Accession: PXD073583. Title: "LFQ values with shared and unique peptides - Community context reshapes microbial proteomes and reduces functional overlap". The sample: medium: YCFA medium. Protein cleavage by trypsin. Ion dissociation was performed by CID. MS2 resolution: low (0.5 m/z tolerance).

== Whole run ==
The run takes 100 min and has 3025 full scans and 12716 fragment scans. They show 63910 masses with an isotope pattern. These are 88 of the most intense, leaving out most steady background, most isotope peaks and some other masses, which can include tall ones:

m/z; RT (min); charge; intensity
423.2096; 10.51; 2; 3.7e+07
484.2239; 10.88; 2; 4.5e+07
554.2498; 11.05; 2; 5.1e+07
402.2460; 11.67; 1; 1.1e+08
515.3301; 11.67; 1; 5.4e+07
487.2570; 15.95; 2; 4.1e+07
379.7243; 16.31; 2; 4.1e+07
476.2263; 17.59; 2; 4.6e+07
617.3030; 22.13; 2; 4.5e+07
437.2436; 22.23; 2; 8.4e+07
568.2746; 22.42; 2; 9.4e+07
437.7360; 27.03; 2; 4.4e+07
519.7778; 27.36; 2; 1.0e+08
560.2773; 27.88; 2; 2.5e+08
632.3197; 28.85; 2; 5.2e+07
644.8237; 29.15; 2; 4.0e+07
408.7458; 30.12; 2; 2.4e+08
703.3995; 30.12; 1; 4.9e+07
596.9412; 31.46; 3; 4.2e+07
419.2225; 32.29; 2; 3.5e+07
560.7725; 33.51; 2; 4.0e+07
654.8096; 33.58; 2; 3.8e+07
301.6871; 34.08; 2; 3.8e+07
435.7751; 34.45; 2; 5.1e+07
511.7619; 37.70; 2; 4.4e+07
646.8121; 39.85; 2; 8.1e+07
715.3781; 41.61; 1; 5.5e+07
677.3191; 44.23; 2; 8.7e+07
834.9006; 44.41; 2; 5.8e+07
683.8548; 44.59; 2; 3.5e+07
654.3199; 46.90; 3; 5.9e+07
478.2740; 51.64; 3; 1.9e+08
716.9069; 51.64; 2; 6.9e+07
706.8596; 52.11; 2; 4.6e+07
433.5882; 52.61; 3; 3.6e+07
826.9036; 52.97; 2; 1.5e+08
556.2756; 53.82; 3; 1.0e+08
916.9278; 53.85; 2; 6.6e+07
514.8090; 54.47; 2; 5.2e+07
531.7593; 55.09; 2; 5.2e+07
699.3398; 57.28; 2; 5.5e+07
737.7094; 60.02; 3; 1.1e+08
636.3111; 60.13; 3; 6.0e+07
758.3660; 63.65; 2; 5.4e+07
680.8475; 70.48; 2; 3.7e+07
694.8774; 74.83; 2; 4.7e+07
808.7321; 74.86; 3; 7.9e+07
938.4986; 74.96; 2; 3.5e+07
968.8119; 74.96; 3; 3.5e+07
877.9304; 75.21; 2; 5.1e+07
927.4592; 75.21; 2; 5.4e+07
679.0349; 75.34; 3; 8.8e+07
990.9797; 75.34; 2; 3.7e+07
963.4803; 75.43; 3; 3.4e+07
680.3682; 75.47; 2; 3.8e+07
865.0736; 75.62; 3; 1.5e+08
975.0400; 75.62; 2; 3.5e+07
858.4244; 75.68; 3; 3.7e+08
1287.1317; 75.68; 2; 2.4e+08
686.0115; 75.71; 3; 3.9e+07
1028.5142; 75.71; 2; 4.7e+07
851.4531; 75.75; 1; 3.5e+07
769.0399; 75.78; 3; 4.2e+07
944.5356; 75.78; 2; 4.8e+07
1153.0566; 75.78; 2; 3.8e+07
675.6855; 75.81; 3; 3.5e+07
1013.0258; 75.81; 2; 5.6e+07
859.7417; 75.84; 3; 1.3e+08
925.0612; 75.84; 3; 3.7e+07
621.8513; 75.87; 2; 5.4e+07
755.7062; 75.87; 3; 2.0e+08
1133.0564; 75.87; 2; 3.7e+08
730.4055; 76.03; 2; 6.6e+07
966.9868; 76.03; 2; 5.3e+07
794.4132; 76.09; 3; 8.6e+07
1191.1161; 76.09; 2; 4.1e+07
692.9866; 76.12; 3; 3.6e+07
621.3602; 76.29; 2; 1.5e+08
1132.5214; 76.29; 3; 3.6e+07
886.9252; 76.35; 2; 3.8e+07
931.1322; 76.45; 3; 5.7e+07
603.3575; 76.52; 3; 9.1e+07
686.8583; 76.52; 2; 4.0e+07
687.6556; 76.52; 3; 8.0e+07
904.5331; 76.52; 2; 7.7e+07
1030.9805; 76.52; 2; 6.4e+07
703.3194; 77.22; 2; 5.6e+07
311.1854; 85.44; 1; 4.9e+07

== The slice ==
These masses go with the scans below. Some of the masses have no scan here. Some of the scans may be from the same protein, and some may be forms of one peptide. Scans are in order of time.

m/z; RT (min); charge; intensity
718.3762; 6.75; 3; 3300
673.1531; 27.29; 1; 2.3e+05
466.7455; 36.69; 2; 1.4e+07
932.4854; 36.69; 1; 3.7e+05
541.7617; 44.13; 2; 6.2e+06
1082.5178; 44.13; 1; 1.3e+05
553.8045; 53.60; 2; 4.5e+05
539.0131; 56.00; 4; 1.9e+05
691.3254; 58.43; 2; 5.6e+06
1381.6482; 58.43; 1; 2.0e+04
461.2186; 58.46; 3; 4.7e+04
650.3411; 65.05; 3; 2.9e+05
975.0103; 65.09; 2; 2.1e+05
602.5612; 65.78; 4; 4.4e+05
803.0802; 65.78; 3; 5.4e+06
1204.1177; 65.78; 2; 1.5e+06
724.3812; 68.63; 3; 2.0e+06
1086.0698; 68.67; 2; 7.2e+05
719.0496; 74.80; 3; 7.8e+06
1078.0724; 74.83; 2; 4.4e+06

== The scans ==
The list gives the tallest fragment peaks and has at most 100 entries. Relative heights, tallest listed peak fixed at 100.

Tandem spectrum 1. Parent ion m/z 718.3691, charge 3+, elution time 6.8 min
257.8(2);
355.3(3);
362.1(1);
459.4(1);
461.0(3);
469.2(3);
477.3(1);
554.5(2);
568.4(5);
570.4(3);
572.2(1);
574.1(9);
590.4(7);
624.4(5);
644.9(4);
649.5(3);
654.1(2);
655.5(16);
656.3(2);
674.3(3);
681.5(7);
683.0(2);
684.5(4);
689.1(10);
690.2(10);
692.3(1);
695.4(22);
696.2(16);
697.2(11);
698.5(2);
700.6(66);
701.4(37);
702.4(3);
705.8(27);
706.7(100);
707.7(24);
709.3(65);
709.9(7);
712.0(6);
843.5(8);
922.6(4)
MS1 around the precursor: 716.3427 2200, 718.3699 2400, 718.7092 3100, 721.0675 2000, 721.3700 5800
Matched peaks: -
Candidates, best first: unknown

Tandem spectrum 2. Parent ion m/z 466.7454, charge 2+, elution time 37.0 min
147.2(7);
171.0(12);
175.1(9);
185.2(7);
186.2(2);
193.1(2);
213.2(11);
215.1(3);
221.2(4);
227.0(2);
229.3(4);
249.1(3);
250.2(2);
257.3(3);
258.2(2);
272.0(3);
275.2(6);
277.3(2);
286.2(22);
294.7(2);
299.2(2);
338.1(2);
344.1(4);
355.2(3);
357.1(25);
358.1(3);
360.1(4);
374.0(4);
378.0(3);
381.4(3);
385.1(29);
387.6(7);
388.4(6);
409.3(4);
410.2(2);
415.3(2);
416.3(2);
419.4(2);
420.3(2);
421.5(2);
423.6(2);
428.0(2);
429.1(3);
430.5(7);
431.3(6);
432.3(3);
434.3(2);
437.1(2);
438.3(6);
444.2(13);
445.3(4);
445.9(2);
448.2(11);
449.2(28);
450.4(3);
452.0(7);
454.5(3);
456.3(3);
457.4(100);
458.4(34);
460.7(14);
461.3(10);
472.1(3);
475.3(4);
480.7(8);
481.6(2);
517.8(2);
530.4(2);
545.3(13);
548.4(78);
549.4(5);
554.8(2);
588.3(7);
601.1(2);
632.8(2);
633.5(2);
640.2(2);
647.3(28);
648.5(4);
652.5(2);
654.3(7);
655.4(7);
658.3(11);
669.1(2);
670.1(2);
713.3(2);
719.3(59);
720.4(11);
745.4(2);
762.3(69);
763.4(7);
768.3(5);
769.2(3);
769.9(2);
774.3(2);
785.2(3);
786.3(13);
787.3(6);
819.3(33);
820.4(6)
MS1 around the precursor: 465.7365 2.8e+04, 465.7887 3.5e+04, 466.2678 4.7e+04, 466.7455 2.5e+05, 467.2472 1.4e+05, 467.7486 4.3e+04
Matched peaks:
147.2	y1 +K
275.2	y2 +Q
461.3	y3 +W
548.4	y4 +S
647.3	y5 +V
762.3	y6 +D
819.3	y7 +G
171.0	b2 +LG
286.2	b3 +D
385.1	b4 +V
472.1	b5 +S
658.3	b6 +W
786.3	b7 +Q
768.3	b7-H2O
357.1	a4
444.2	a5 or y3-NH3
457.4	prec-H2O++
549.4	y4 13C
648.5	y5 13C
763.4	y6 13C
769.2	b7-H2O 13C
787.3	b7 13C
820.4	y7 13C
Candidates, best first:
* LGDVSWQK	99%

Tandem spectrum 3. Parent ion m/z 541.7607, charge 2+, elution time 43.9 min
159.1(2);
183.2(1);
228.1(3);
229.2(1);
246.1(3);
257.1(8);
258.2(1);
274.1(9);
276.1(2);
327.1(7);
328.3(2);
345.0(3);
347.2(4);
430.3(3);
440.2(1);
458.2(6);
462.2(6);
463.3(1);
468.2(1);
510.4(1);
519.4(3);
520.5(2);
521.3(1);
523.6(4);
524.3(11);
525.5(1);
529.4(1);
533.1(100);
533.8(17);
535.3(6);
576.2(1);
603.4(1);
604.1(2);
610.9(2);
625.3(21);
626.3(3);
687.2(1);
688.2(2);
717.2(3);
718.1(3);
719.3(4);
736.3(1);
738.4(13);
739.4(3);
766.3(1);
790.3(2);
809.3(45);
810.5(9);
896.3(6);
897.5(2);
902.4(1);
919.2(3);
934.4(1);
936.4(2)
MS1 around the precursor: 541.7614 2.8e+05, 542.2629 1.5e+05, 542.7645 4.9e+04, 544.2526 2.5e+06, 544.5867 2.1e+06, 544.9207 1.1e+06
Matched peaks:
347.2	y3 +AEK
462.2	y4 +D
625.3	y5 +Y
738.4	y6 +L
809.3	y7 +A
896.3	y8 +S
274.1	b2 +WS
345.0	b3 +A
458.2	b4 +L
257.1	b2-NH3
327.1	b3-H2O
246.1	a2
430.3	a4
533.1	prec-H2O++
463.3	y4 13C
626.3	y5 13C
739.4	y6 13C
810.5	y7 13C
897.5	y8 13C
Candidates, best first:
* WSALYDAEK	99%

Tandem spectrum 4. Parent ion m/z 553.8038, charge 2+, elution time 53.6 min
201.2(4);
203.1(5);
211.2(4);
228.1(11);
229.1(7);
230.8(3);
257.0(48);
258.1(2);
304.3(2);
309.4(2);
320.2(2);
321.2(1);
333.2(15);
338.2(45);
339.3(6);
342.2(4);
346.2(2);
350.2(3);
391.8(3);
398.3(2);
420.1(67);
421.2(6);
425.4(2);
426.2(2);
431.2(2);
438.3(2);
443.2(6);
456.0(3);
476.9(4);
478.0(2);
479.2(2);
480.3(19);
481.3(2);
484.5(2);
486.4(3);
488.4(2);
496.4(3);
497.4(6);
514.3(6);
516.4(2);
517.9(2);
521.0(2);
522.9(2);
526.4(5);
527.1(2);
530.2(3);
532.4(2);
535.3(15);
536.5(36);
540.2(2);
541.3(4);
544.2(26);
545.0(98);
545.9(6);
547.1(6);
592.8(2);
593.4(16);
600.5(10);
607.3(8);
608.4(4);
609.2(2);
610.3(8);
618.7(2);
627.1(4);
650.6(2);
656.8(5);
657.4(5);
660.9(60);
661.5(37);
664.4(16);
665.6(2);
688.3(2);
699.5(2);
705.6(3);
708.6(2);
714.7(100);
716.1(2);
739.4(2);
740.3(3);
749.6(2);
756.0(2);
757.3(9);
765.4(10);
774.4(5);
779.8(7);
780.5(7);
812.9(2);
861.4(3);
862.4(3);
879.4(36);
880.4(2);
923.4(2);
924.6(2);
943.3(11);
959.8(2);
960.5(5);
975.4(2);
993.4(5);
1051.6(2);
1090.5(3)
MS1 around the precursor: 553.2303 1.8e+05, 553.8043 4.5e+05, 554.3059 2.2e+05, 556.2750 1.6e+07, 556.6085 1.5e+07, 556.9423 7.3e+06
Matched peaks:
333.2	y2 +WK
480.3	y3 +F
593.4	y4 +L
664.4	y5 +A
765.4	y6 +T
879.4	y7 +N
228.1	b2 +LN
342.2	b3 +N
443.2	b4 +T
514.3	b5 +A
774.4	b7 +LF
960.5	b8 +W
861.4	y7-H2O
211.2	b2-NH3
426.2	b4-NH3
610.3	b6-NH3
757.3	b7-NH3
943.3	b8-NH3
545.0	prec-H2O++
481.3	y3 13C
880.4	y7 13C
Candidates, best first:
* LNNTALFWK	99%

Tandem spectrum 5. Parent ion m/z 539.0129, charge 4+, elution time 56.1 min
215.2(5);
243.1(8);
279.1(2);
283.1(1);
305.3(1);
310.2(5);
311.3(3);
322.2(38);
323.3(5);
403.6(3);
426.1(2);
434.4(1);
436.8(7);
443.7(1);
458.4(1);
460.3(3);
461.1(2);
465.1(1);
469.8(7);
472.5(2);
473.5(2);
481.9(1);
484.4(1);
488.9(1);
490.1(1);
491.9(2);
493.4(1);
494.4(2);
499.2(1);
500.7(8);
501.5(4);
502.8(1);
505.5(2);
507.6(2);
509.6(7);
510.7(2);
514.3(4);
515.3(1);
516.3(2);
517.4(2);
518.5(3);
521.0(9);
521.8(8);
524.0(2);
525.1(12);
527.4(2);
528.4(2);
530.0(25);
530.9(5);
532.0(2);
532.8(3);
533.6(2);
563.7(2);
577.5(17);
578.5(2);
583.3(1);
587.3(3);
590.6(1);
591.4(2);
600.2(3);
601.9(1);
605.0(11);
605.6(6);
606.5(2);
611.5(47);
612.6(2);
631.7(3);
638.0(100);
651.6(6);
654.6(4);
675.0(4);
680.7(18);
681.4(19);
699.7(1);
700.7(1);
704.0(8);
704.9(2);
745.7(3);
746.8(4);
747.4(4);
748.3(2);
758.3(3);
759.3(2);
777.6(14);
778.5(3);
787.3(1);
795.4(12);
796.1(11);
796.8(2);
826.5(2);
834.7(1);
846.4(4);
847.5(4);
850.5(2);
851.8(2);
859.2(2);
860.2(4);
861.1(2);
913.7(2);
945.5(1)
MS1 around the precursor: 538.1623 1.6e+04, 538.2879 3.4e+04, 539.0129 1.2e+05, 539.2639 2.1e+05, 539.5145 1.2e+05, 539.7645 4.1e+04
Matched peaks:
322.2	y2 +FR
600.2	y4 +YD
747.4	y5 +F
846.4	y6 +V
577.5	y9++ +AHV
638.0	y16+++
680.7	y17+++ +E
243.1	b2 +IE
500.7	b9++
704.0	b13++
777.6	b14++ +F
611.5	b16+++ +YD
215.2	a2
605.0	b11++ or y15+++
748.3	y5 13C
Candidates, best first:
* IEVNGDKEDAHVVFYDFR	99%

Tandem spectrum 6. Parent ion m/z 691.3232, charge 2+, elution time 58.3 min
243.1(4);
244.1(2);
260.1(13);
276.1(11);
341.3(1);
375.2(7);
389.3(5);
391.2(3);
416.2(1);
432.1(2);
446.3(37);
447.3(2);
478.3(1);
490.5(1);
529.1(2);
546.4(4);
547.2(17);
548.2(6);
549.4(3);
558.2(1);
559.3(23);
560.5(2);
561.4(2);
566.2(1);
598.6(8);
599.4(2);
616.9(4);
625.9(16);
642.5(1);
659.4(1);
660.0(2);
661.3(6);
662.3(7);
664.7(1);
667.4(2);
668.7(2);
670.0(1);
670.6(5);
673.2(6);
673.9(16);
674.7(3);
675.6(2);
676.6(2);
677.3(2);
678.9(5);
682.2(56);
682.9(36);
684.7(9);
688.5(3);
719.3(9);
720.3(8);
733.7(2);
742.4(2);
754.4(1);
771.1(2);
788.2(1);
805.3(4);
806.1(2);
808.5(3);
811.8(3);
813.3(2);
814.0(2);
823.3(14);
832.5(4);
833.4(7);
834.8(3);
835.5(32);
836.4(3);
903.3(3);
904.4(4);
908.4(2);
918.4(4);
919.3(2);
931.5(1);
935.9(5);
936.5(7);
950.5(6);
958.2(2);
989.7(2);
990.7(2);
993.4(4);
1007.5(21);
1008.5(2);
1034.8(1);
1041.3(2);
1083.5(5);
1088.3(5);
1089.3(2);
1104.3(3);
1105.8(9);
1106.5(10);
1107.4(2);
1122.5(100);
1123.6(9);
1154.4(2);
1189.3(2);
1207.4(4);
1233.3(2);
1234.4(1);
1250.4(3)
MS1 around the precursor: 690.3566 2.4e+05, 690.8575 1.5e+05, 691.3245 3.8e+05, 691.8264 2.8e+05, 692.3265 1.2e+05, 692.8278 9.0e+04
Matched peaks:
276.1	y2 +TR
389.3	y3 +L
446.3	y4 +G
559.3	y5 +L
688.5	y6 +E
835.5	y7 +F
950.5	y8 +D
1007.5	y9 +G
1122.5	y10 +D
625.9	y11++ +Q
260.1	b2 +MQ
375.2	b3 +D
547.2	b5 +GD
823.3	b7 +FE
936.5	b8 +L
993.4	b9 +G
1106.5	b10 +L
243.1	b2-NH3
805.3	b7-H2O
918.4	b8-H2O
682.2	prec-H2O++
447.3	y4 13C
548.2	b5 13C
560.5	y5 13C
806.1	b7-H2O 13C
836.4	y7 13C
1008.5	y9 13C
1107.4	b10 13C
1123.6	y10 13C
Candidates, best first:
* MQDGDFELGLTR	99%

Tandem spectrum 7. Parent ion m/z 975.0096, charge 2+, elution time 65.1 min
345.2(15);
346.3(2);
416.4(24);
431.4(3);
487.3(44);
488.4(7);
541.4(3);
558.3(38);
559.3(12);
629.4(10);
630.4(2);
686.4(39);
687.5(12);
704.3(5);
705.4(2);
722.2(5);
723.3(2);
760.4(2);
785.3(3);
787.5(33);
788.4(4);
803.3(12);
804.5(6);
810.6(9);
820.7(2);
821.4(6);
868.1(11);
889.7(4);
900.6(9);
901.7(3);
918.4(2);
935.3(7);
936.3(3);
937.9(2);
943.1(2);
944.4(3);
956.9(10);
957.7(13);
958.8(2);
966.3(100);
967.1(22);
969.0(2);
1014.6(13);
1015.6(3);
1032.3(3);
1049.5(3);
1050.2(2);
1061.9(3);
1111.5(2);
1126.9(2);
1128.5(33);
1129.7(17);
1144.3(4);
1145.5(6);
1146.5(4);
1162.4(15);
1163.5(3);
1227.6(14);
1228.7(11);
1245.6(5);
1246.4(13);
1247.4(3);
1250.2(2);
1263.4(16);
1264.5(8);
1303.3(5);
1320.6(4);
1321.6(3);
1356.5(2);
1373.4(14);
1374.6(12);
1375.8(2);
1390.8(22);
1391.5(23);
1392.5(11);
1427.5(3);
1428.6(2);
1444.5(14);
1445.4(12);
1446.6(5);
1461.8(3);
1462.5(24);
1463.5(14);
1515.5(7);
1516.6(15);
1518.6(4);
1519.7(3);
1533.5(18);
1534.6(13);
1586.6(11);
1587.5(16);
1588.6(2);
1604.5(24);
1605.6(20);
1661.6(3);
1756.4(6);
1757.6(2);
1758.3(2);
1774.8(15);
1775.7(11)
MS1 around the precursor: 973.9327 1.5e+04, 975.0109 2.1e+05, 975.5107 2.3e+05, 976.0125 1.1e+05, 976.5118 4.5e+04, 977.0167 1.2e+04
Matched peaks:
345.2	y3 +GLR
416.4	y4 +A
487.3	y5 +A
558.3	y6 +A
629.4	y7 +A
686.4	y8 +G
787.5	y9 +T
900.6	y10 +L
1014.6	y11 +N
1128.5	y12 +N
1227.6	y13 +V
1390.8	y14 +Y
1518.6	y15 +Q
810.6	y16++ +T
868.1	y17++ +D
722.2	b6
821.4	b7 +V
935.3	b8 +N
1049.5	b9 +N
1162.4	b10 +L
1263.4	b11 +T
1320.6	b12 +G
1391.5	b13 +A
1462.5	b14 +A
1533.5	b15 +A
1604.5	b16 +A
1661.6	b17 +G
1774.8	b18 +L
1111.5	y12-NH3
704.3	b6-H2O
803.3	b7-H2O
918.4	b8-NH3
1032.3	b9-NH3
1144.3	b10-H2O
1145.5	b10-NH3
1245.6	b11-H2O
1246.4	b11-NH3
1444.5	b14-H2O
1516.6	b15-NH3
1586.6	b16-H2O
966.3	prec-H2O++
488.4	y5 13C
630.4	y7 13C
687.5	y8 13C
723.3	b6 13C
788.4	y9 13C
901.7	y10 13C
936.3	b8 13C
1015.6	y11 13C
1129.7	y12 13C
1146.5	b10-NH3 13C
1163.5	b10 13C
1228.7	y13 13C
1247.4	b11-NH3 13C
1264.5	b11 13C
1321.6	b12 13C
1392.5	b13 13C
1445.4	b14-H2O 13C
1463.5	b14 13C
1519.7	y15 13C
1534.6	b15 13C
1605.6	b16 13C
1775.7	b18 13C
Candidates, best first:
* TIDTQYVNNLTGAAAAGLR	99%

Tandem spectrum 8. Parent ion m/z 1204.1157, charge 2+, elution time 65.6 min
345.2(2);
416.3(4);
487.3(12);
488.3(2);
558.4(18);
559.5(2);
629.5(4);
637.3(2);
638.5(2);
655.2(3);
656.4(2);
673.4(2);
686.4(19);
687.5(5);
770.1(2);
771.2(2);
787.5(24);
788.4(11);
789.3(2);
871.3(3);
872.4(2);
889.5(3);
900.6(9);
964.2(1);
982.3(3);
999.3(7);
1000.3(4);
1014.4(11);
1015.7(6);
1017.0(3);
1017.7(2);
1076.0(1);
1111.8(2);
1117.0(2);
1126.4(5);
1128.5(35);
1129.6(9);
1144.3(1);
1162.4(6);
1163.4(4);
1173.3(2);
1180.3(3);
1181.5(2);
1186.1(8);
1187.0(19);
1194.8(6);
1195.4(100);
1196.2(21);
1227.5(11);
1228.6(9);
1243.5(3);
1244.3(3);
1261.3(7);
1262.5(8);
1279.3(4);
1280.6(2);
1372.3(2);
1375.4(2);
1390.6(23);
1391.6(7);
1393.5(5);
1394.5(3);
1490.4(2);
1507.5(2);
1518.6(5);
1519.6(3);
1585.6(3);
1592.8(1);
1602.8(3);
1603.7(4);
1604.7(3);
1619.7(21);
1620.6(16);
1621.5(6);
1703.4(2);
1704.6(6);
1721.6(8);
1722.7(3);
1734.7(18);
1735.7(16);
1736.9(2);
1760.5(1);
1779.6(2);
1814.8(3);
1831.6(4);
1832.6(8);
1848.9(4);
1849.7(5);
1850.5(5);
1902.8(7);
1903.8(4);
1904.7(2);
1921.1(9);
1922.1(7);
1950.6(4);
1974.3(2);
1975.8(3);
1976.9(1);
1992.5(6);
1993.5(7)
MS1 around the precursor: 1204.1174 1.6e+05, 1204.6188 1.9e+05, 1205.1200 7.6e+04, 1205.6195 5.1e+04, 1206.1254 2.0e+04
Against scan 7, the neutral mass is about 458.21 Da heavier. The peaks in common include that scan's y8, y9, y10, y11, y12, y13, y14 and y15. Shifted by that mass: scan 7's b6 to 1180.3 (b11 here), b7 to 1279.3 (b12 here), b8 to 1393.5 (b13 here), b11 to 1721.6 (b16 here), b13 to 1849.7 (b18 here).
Matched peaks:
416.3	y4
487.3	y5 +A
558.4	y6 +A
686.4	y8 +GA
787.5	y9 +T
900.6	y10 +L
1014.4	y11 +N
1128.5	y12 +N
1227.5	y13 +V
1390.6	y14 +Y
1518.6	y15 +Q
1619.7	y16 +T
1734.7	y17 +D
889.5	b9
1180.3	b11 +QY
1279.3	b12 +V
1393.5	b13 +N
1721.6	b16 +NLT
1849.7	b18 +GA
1921.1	b19 +A
655.2	b7-H2O
771.2	b8-NH3
871.3	b9-H2O
999.3	b10-H2O
1162.4	b11-H2O
1262.5	b12-NH3
1603.7	b15-NH3
1704.6	b16-NH3
1902.8	b19-H2O
1195.4	prec-H2O++
488.3	y5 13C
559.5	y6 13C
687.5	y8 13C
1129.6	y12 13C
1228.6	y13 13C
1391.6	y14 13C
1394.5	b13 13C
1519.6	y15 13C
1604.7	b15-NH3 13C
1722.7	b16 13C
1735.7	y17 13C
1850.5	b18 13C
1922.1	b19 13C
Candidates, best first:
* VGTSNTIDTQYVNNLTGAAAAGLR	99%

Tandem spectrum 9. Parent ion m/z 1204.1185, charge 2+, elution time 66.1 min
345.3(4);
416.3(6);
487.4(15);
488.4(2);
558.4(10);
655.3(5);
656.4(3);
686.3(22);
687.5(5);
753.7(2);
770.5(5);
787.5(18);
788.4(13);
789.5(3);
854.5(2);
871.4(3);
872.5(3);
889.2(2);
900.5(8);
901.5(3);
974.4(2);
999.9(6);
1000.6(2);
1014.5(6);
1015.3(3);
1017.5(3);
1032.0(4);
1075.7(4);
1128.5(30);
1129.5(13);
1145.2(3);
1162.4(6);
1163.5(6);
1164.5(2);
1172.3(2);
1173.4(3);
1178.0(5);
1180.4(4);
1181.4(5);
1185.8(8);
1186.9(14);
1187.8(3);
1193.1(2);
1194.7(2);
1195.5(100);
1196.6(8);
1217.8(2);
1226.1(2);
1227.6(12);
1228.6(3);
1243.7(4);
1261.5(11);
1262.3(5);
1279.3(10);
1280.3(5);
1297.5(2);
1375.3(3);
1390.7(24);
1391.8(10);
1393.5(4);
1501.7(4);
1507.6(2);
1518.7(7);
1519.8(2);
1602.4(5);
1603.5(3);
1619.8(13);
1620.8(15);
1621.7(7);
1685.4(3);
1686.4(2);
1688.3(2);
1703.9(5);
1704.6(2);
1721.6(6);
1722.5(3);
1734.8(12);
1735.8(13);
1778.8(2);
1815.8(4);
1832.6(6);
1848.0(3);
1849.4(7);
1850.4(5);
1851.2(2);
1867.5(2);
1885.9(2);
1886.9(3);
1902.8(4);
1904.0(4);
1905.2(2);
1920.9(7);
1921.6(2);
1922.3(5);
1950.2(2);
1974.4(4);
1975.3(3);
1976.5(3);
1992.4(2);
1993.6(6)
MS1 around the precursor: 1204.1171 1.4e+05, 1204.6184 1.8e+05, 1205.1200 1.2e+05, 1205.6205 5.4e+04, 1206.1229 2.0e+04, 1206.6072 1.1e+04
Same precursor as scan 8. Shared peaks include that scan's y10, y11, y12, y13, y14, y15, y16 and y17.
Matched peaks:
416.3	y4
487.4	y5 +A
558.4	y6 +A
686.3	y8 +GA
787.5	y9 +T
900.5	y10 +L
1014.5	y11 +N
1128.5	y12 +N
1227.6	y13 +V
1390.7	y14 +Y
1518.7	y15 +Q
1619.8	y16 +T
1734.8	y17 +D
1848.0	y18 +I
1032.0	y20++ +NT
1075.7	y21++ +S
1017.5	b10
1180.4	b11 +Y
1393.5	b13 +VN
1507.6	b14 +N
1620.8	b15 +L
1778.8	b17 +TG
1920.9	b19 +AA
1501.7	y15-NH3
655.3	b7-H2O
871.4	b9-H2O
872.5	b9-NH3
1162.4	b11-H2O
1261.5	b12-H2O
1703.9	b16-H2O
1195.5	prec-H2O++
488.4	y5 13C
687.5	y8 13C
901.5	y10 13C
1015.3	y11 13C
1129.5	y12 13C
1228.6	y13 13C
1391.8	y14 13C
1519.8	y15 13C
1621.7	b15 13C
1735.8	y17 13C
Candidates, best first:
* VGTSNTIDTQYVNNLTGAAAAGLR	99%

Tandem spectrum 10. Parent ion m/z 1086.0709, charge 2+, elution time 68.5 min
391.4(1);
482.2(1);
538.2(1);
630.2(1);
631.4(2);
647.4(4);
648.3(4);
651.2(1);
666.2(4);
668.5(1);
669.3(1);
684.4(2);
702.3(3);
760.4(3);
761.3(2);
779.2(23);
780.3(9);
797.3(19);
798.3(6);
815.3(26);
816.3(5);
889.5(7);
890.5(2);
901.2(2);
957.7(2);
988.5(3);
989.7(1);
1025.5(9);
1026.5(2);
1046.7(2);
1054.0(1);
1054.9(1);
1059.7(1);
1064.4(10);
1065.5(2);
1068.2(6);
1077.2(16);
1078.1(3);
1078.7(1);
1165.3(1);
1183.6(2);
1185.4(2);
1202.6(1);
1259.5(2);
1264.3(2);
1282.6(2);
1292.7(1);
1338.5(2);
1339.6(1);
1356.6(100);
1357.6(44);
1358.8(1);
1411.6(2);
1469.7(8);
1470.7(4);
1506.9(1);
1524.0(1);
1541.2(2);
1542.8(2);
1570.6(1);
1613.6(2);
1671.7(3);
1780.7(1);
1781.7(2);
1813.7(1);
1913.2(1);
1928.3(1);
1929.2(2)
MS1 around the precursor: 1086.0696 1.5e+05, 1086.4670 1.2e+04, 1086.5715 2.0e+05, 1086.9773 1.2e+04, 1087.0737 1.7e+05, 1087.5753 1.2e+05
Matched peaks:
647.4	y5
760.4	y6 +L
889.5	y7 +E
988.5	y8 +V
1356.6	y12
1469.7	y13 +L
1671.7	y15 +TT
957.7	y17++ +LE
702.3	b6
815.3	b7 +L
1183.6	b11
797.3	b7-H2O
1064.4	b10-H2O
1077.2	prec-H2O++
816.3	b7 13C
890.5	y7 13C
1357.6	y12 13C
1470.7	y13 13C
Candidates, best first:
* EQLETTLPGLTVELQQM(ox)PK	99%

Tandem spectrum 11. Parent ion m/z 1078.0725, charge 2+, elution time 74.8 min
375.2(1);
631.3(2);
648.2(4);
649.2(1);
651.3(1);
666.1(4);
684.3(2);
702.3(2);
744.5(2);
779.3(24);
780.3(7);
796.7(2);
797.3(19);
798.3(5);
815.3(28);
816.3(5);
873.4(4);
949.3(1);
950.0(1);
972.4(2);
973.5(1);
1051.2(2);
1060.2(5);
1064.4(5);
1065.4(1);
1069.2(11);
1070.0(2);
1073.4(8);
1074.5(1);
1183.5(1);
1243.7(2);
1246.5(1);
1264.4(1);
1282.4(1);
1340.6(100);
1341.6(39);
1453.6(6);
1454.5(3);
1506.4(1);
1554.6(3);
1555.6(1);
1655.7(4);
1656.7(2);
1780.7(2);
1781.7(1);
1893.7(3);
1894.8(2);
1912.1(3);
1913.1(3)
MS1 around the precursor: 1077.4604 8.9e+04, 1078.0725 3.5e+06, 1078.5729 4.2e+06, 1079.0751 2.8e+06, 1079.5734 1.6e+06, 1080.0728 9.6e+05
Relative to scan 10, the neutral mass is about 16.00 Da lighter. Recurring here: scan 10's b6, b7 and b11. Shifted by that mass: scan 10's y5 to 631.3, y7 to 873.4, y8 to 972.4, y12 to 1340.6, y13 to 1453.6.
Matched peaks:
631.3	y5
873.4	y7 +EL
972.4	y8 +V
1073.4	y9 +T
1340.6	y12 +PGL
1453.6	y13 +L
1554.6	y14 +T
1655.7	y15 +T
702.3	b6
815.3	b7 +L
1183.5	b11
1780.7	b16
797.3	b7-H2O
1064.4	b10-H2O
1893.7	b17-H2O
1069.2	prec-H2O++
816.3	b7 13C
973.5	y8 13C
1074.5	y9 13C
1341.6	y12 13C
1454.5	y13 13C
1555.6	y14 13C
1656.7	y15 13C
1781.7	b16 13C
Candidates, best first:
* EQLETTLPGLTVELQQMPK	99%

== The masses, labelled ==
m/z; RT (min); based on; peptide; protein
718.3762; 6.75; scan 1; no label; -
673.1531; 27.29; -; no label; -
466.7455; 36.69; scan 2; LGDVSWQK; Lyzozyme M1 (1,4-beta-N-acetylmuramidase), GH25 family (A0A1M6BYF4)
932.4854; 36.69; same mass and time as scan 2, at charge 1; LGDVSWQK; Lyzozyme M1 (1,4-beta-N-acetylmuramidase), GH25 family (A0A1M6BYF4)
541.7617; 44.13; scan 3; WSALYDAEK; Oligopeptide transport system substrate-binding protein (A0A1M6B0Y4)
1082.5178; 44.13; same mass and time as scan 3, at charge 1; WSALYDAEK; Oligopeptide transport system substrate-binding protein (A0A1M6B0Y4)
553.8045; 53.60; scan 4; LNNTALFWK; Alpha-glucosidase (A0A1M5ZZ77)
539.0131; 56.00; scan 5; IEVNGDKEDAHVVFYDFR; Alpha-glucosidase (A0A1M5ZZ77)
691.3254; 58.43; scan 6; MQDGDFELGLTR; Oligopeptide transport system substrate-binding protein (A0A1M6B0Y4)
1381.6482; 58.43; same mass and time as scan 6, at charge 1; MQDGDFELGLTR; Oligopeptide transport system substrate-binding protein (A0A1M6B0Y4)
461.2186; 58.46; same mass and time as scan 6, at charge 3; MQDGDFELGLTR; Oligopeptide transport system substrate-binding protein (A0A1M6B0Y4)
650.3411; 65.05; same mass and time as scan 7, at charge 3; TIDTQYVNNLTGAAAAGLR; Lyzozyme M1 (1,4-beta-N-acetylmuramidase), GH25 family (A0A1M6BYF4)
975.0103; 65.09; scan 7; TIDTQYVNNLTGAAAAGLR; Lyzozyme M1 (1,4-beta-N-acetylmuramidase), GH25 family (A0A1M6BYF4)
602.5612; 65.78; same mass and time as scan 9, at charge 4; VGTSNTIDTQYVNNLTGAAAAGLR; Lyzozyme M1 (1,4-beta-N-acetylmuramidase), GH25 family (A0A1M6BYF4)
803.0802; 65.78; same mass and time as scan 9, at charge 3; VGTSNTIDTQYVNNLTGAAAAGLR; Lyzozyme M1 (1,4-beta-N-acetylmuramidase), GH25 family (A0A1M6BYF4)
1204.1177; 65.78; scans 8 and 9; VGTSNTIDTQYVNNLTGAAAAGLR; Lyzozyme M1 (1,4-beta-N-acetylmuramidase), GH25 family (A0A1M6BYF4)
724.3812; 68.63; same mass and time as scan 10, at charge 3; EQLETTLPGLTVELQQM(ox)PK; Oligopeptide transport system substrate-binding protein (A0A1M6B0Y4)
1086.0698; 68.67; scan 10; EQLETTLPGLTVELQQM(ox)PK; Oligopeptide transport system substrate-binding protein (A0A1M6B0Y4)
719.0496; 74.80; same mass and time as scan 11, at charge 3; EQLETTLPGLTVELQQMPK; Oligopeptide transport system substrate-binding protein (A0A1M6B0Y4)
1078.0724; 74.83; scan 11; EQLETTLPGLTVELQQMPK; Oligopeptide transport system substrate-binding protein (A0A1M6B0Y4)

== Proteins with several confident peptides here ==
- Scans 2, 7, 8 and 9: 3 peptides of Lyzozyme M1 (1,4-beta-N-acetylmuramidase), GH25 family (SAMN02745229_03251, A0A1M6BYF4, Butyrivibrio fibrisolvens). These scans cover residues 69-92 and 175-182 of its 612 residues.
- Scans 3, 6, 10 and 11: 3 peptides of Oligopeptide transport system substrate-binding protein (SAMN02745229_03056, A0A1M6B0Y4, Butyrivibrio fibrisolvens). These scans cover residues 426-444, 451-462 and 513-521 of its 565 residues.
- Scans 4 and 5: 2 peptides of Alpha-glucosidase (SAMN02745229_02844, A0A1M5ZZ77, Butyrivibrio fibrisolvens). These scans cover residues 92-109 and 469-477 of its 695 residues.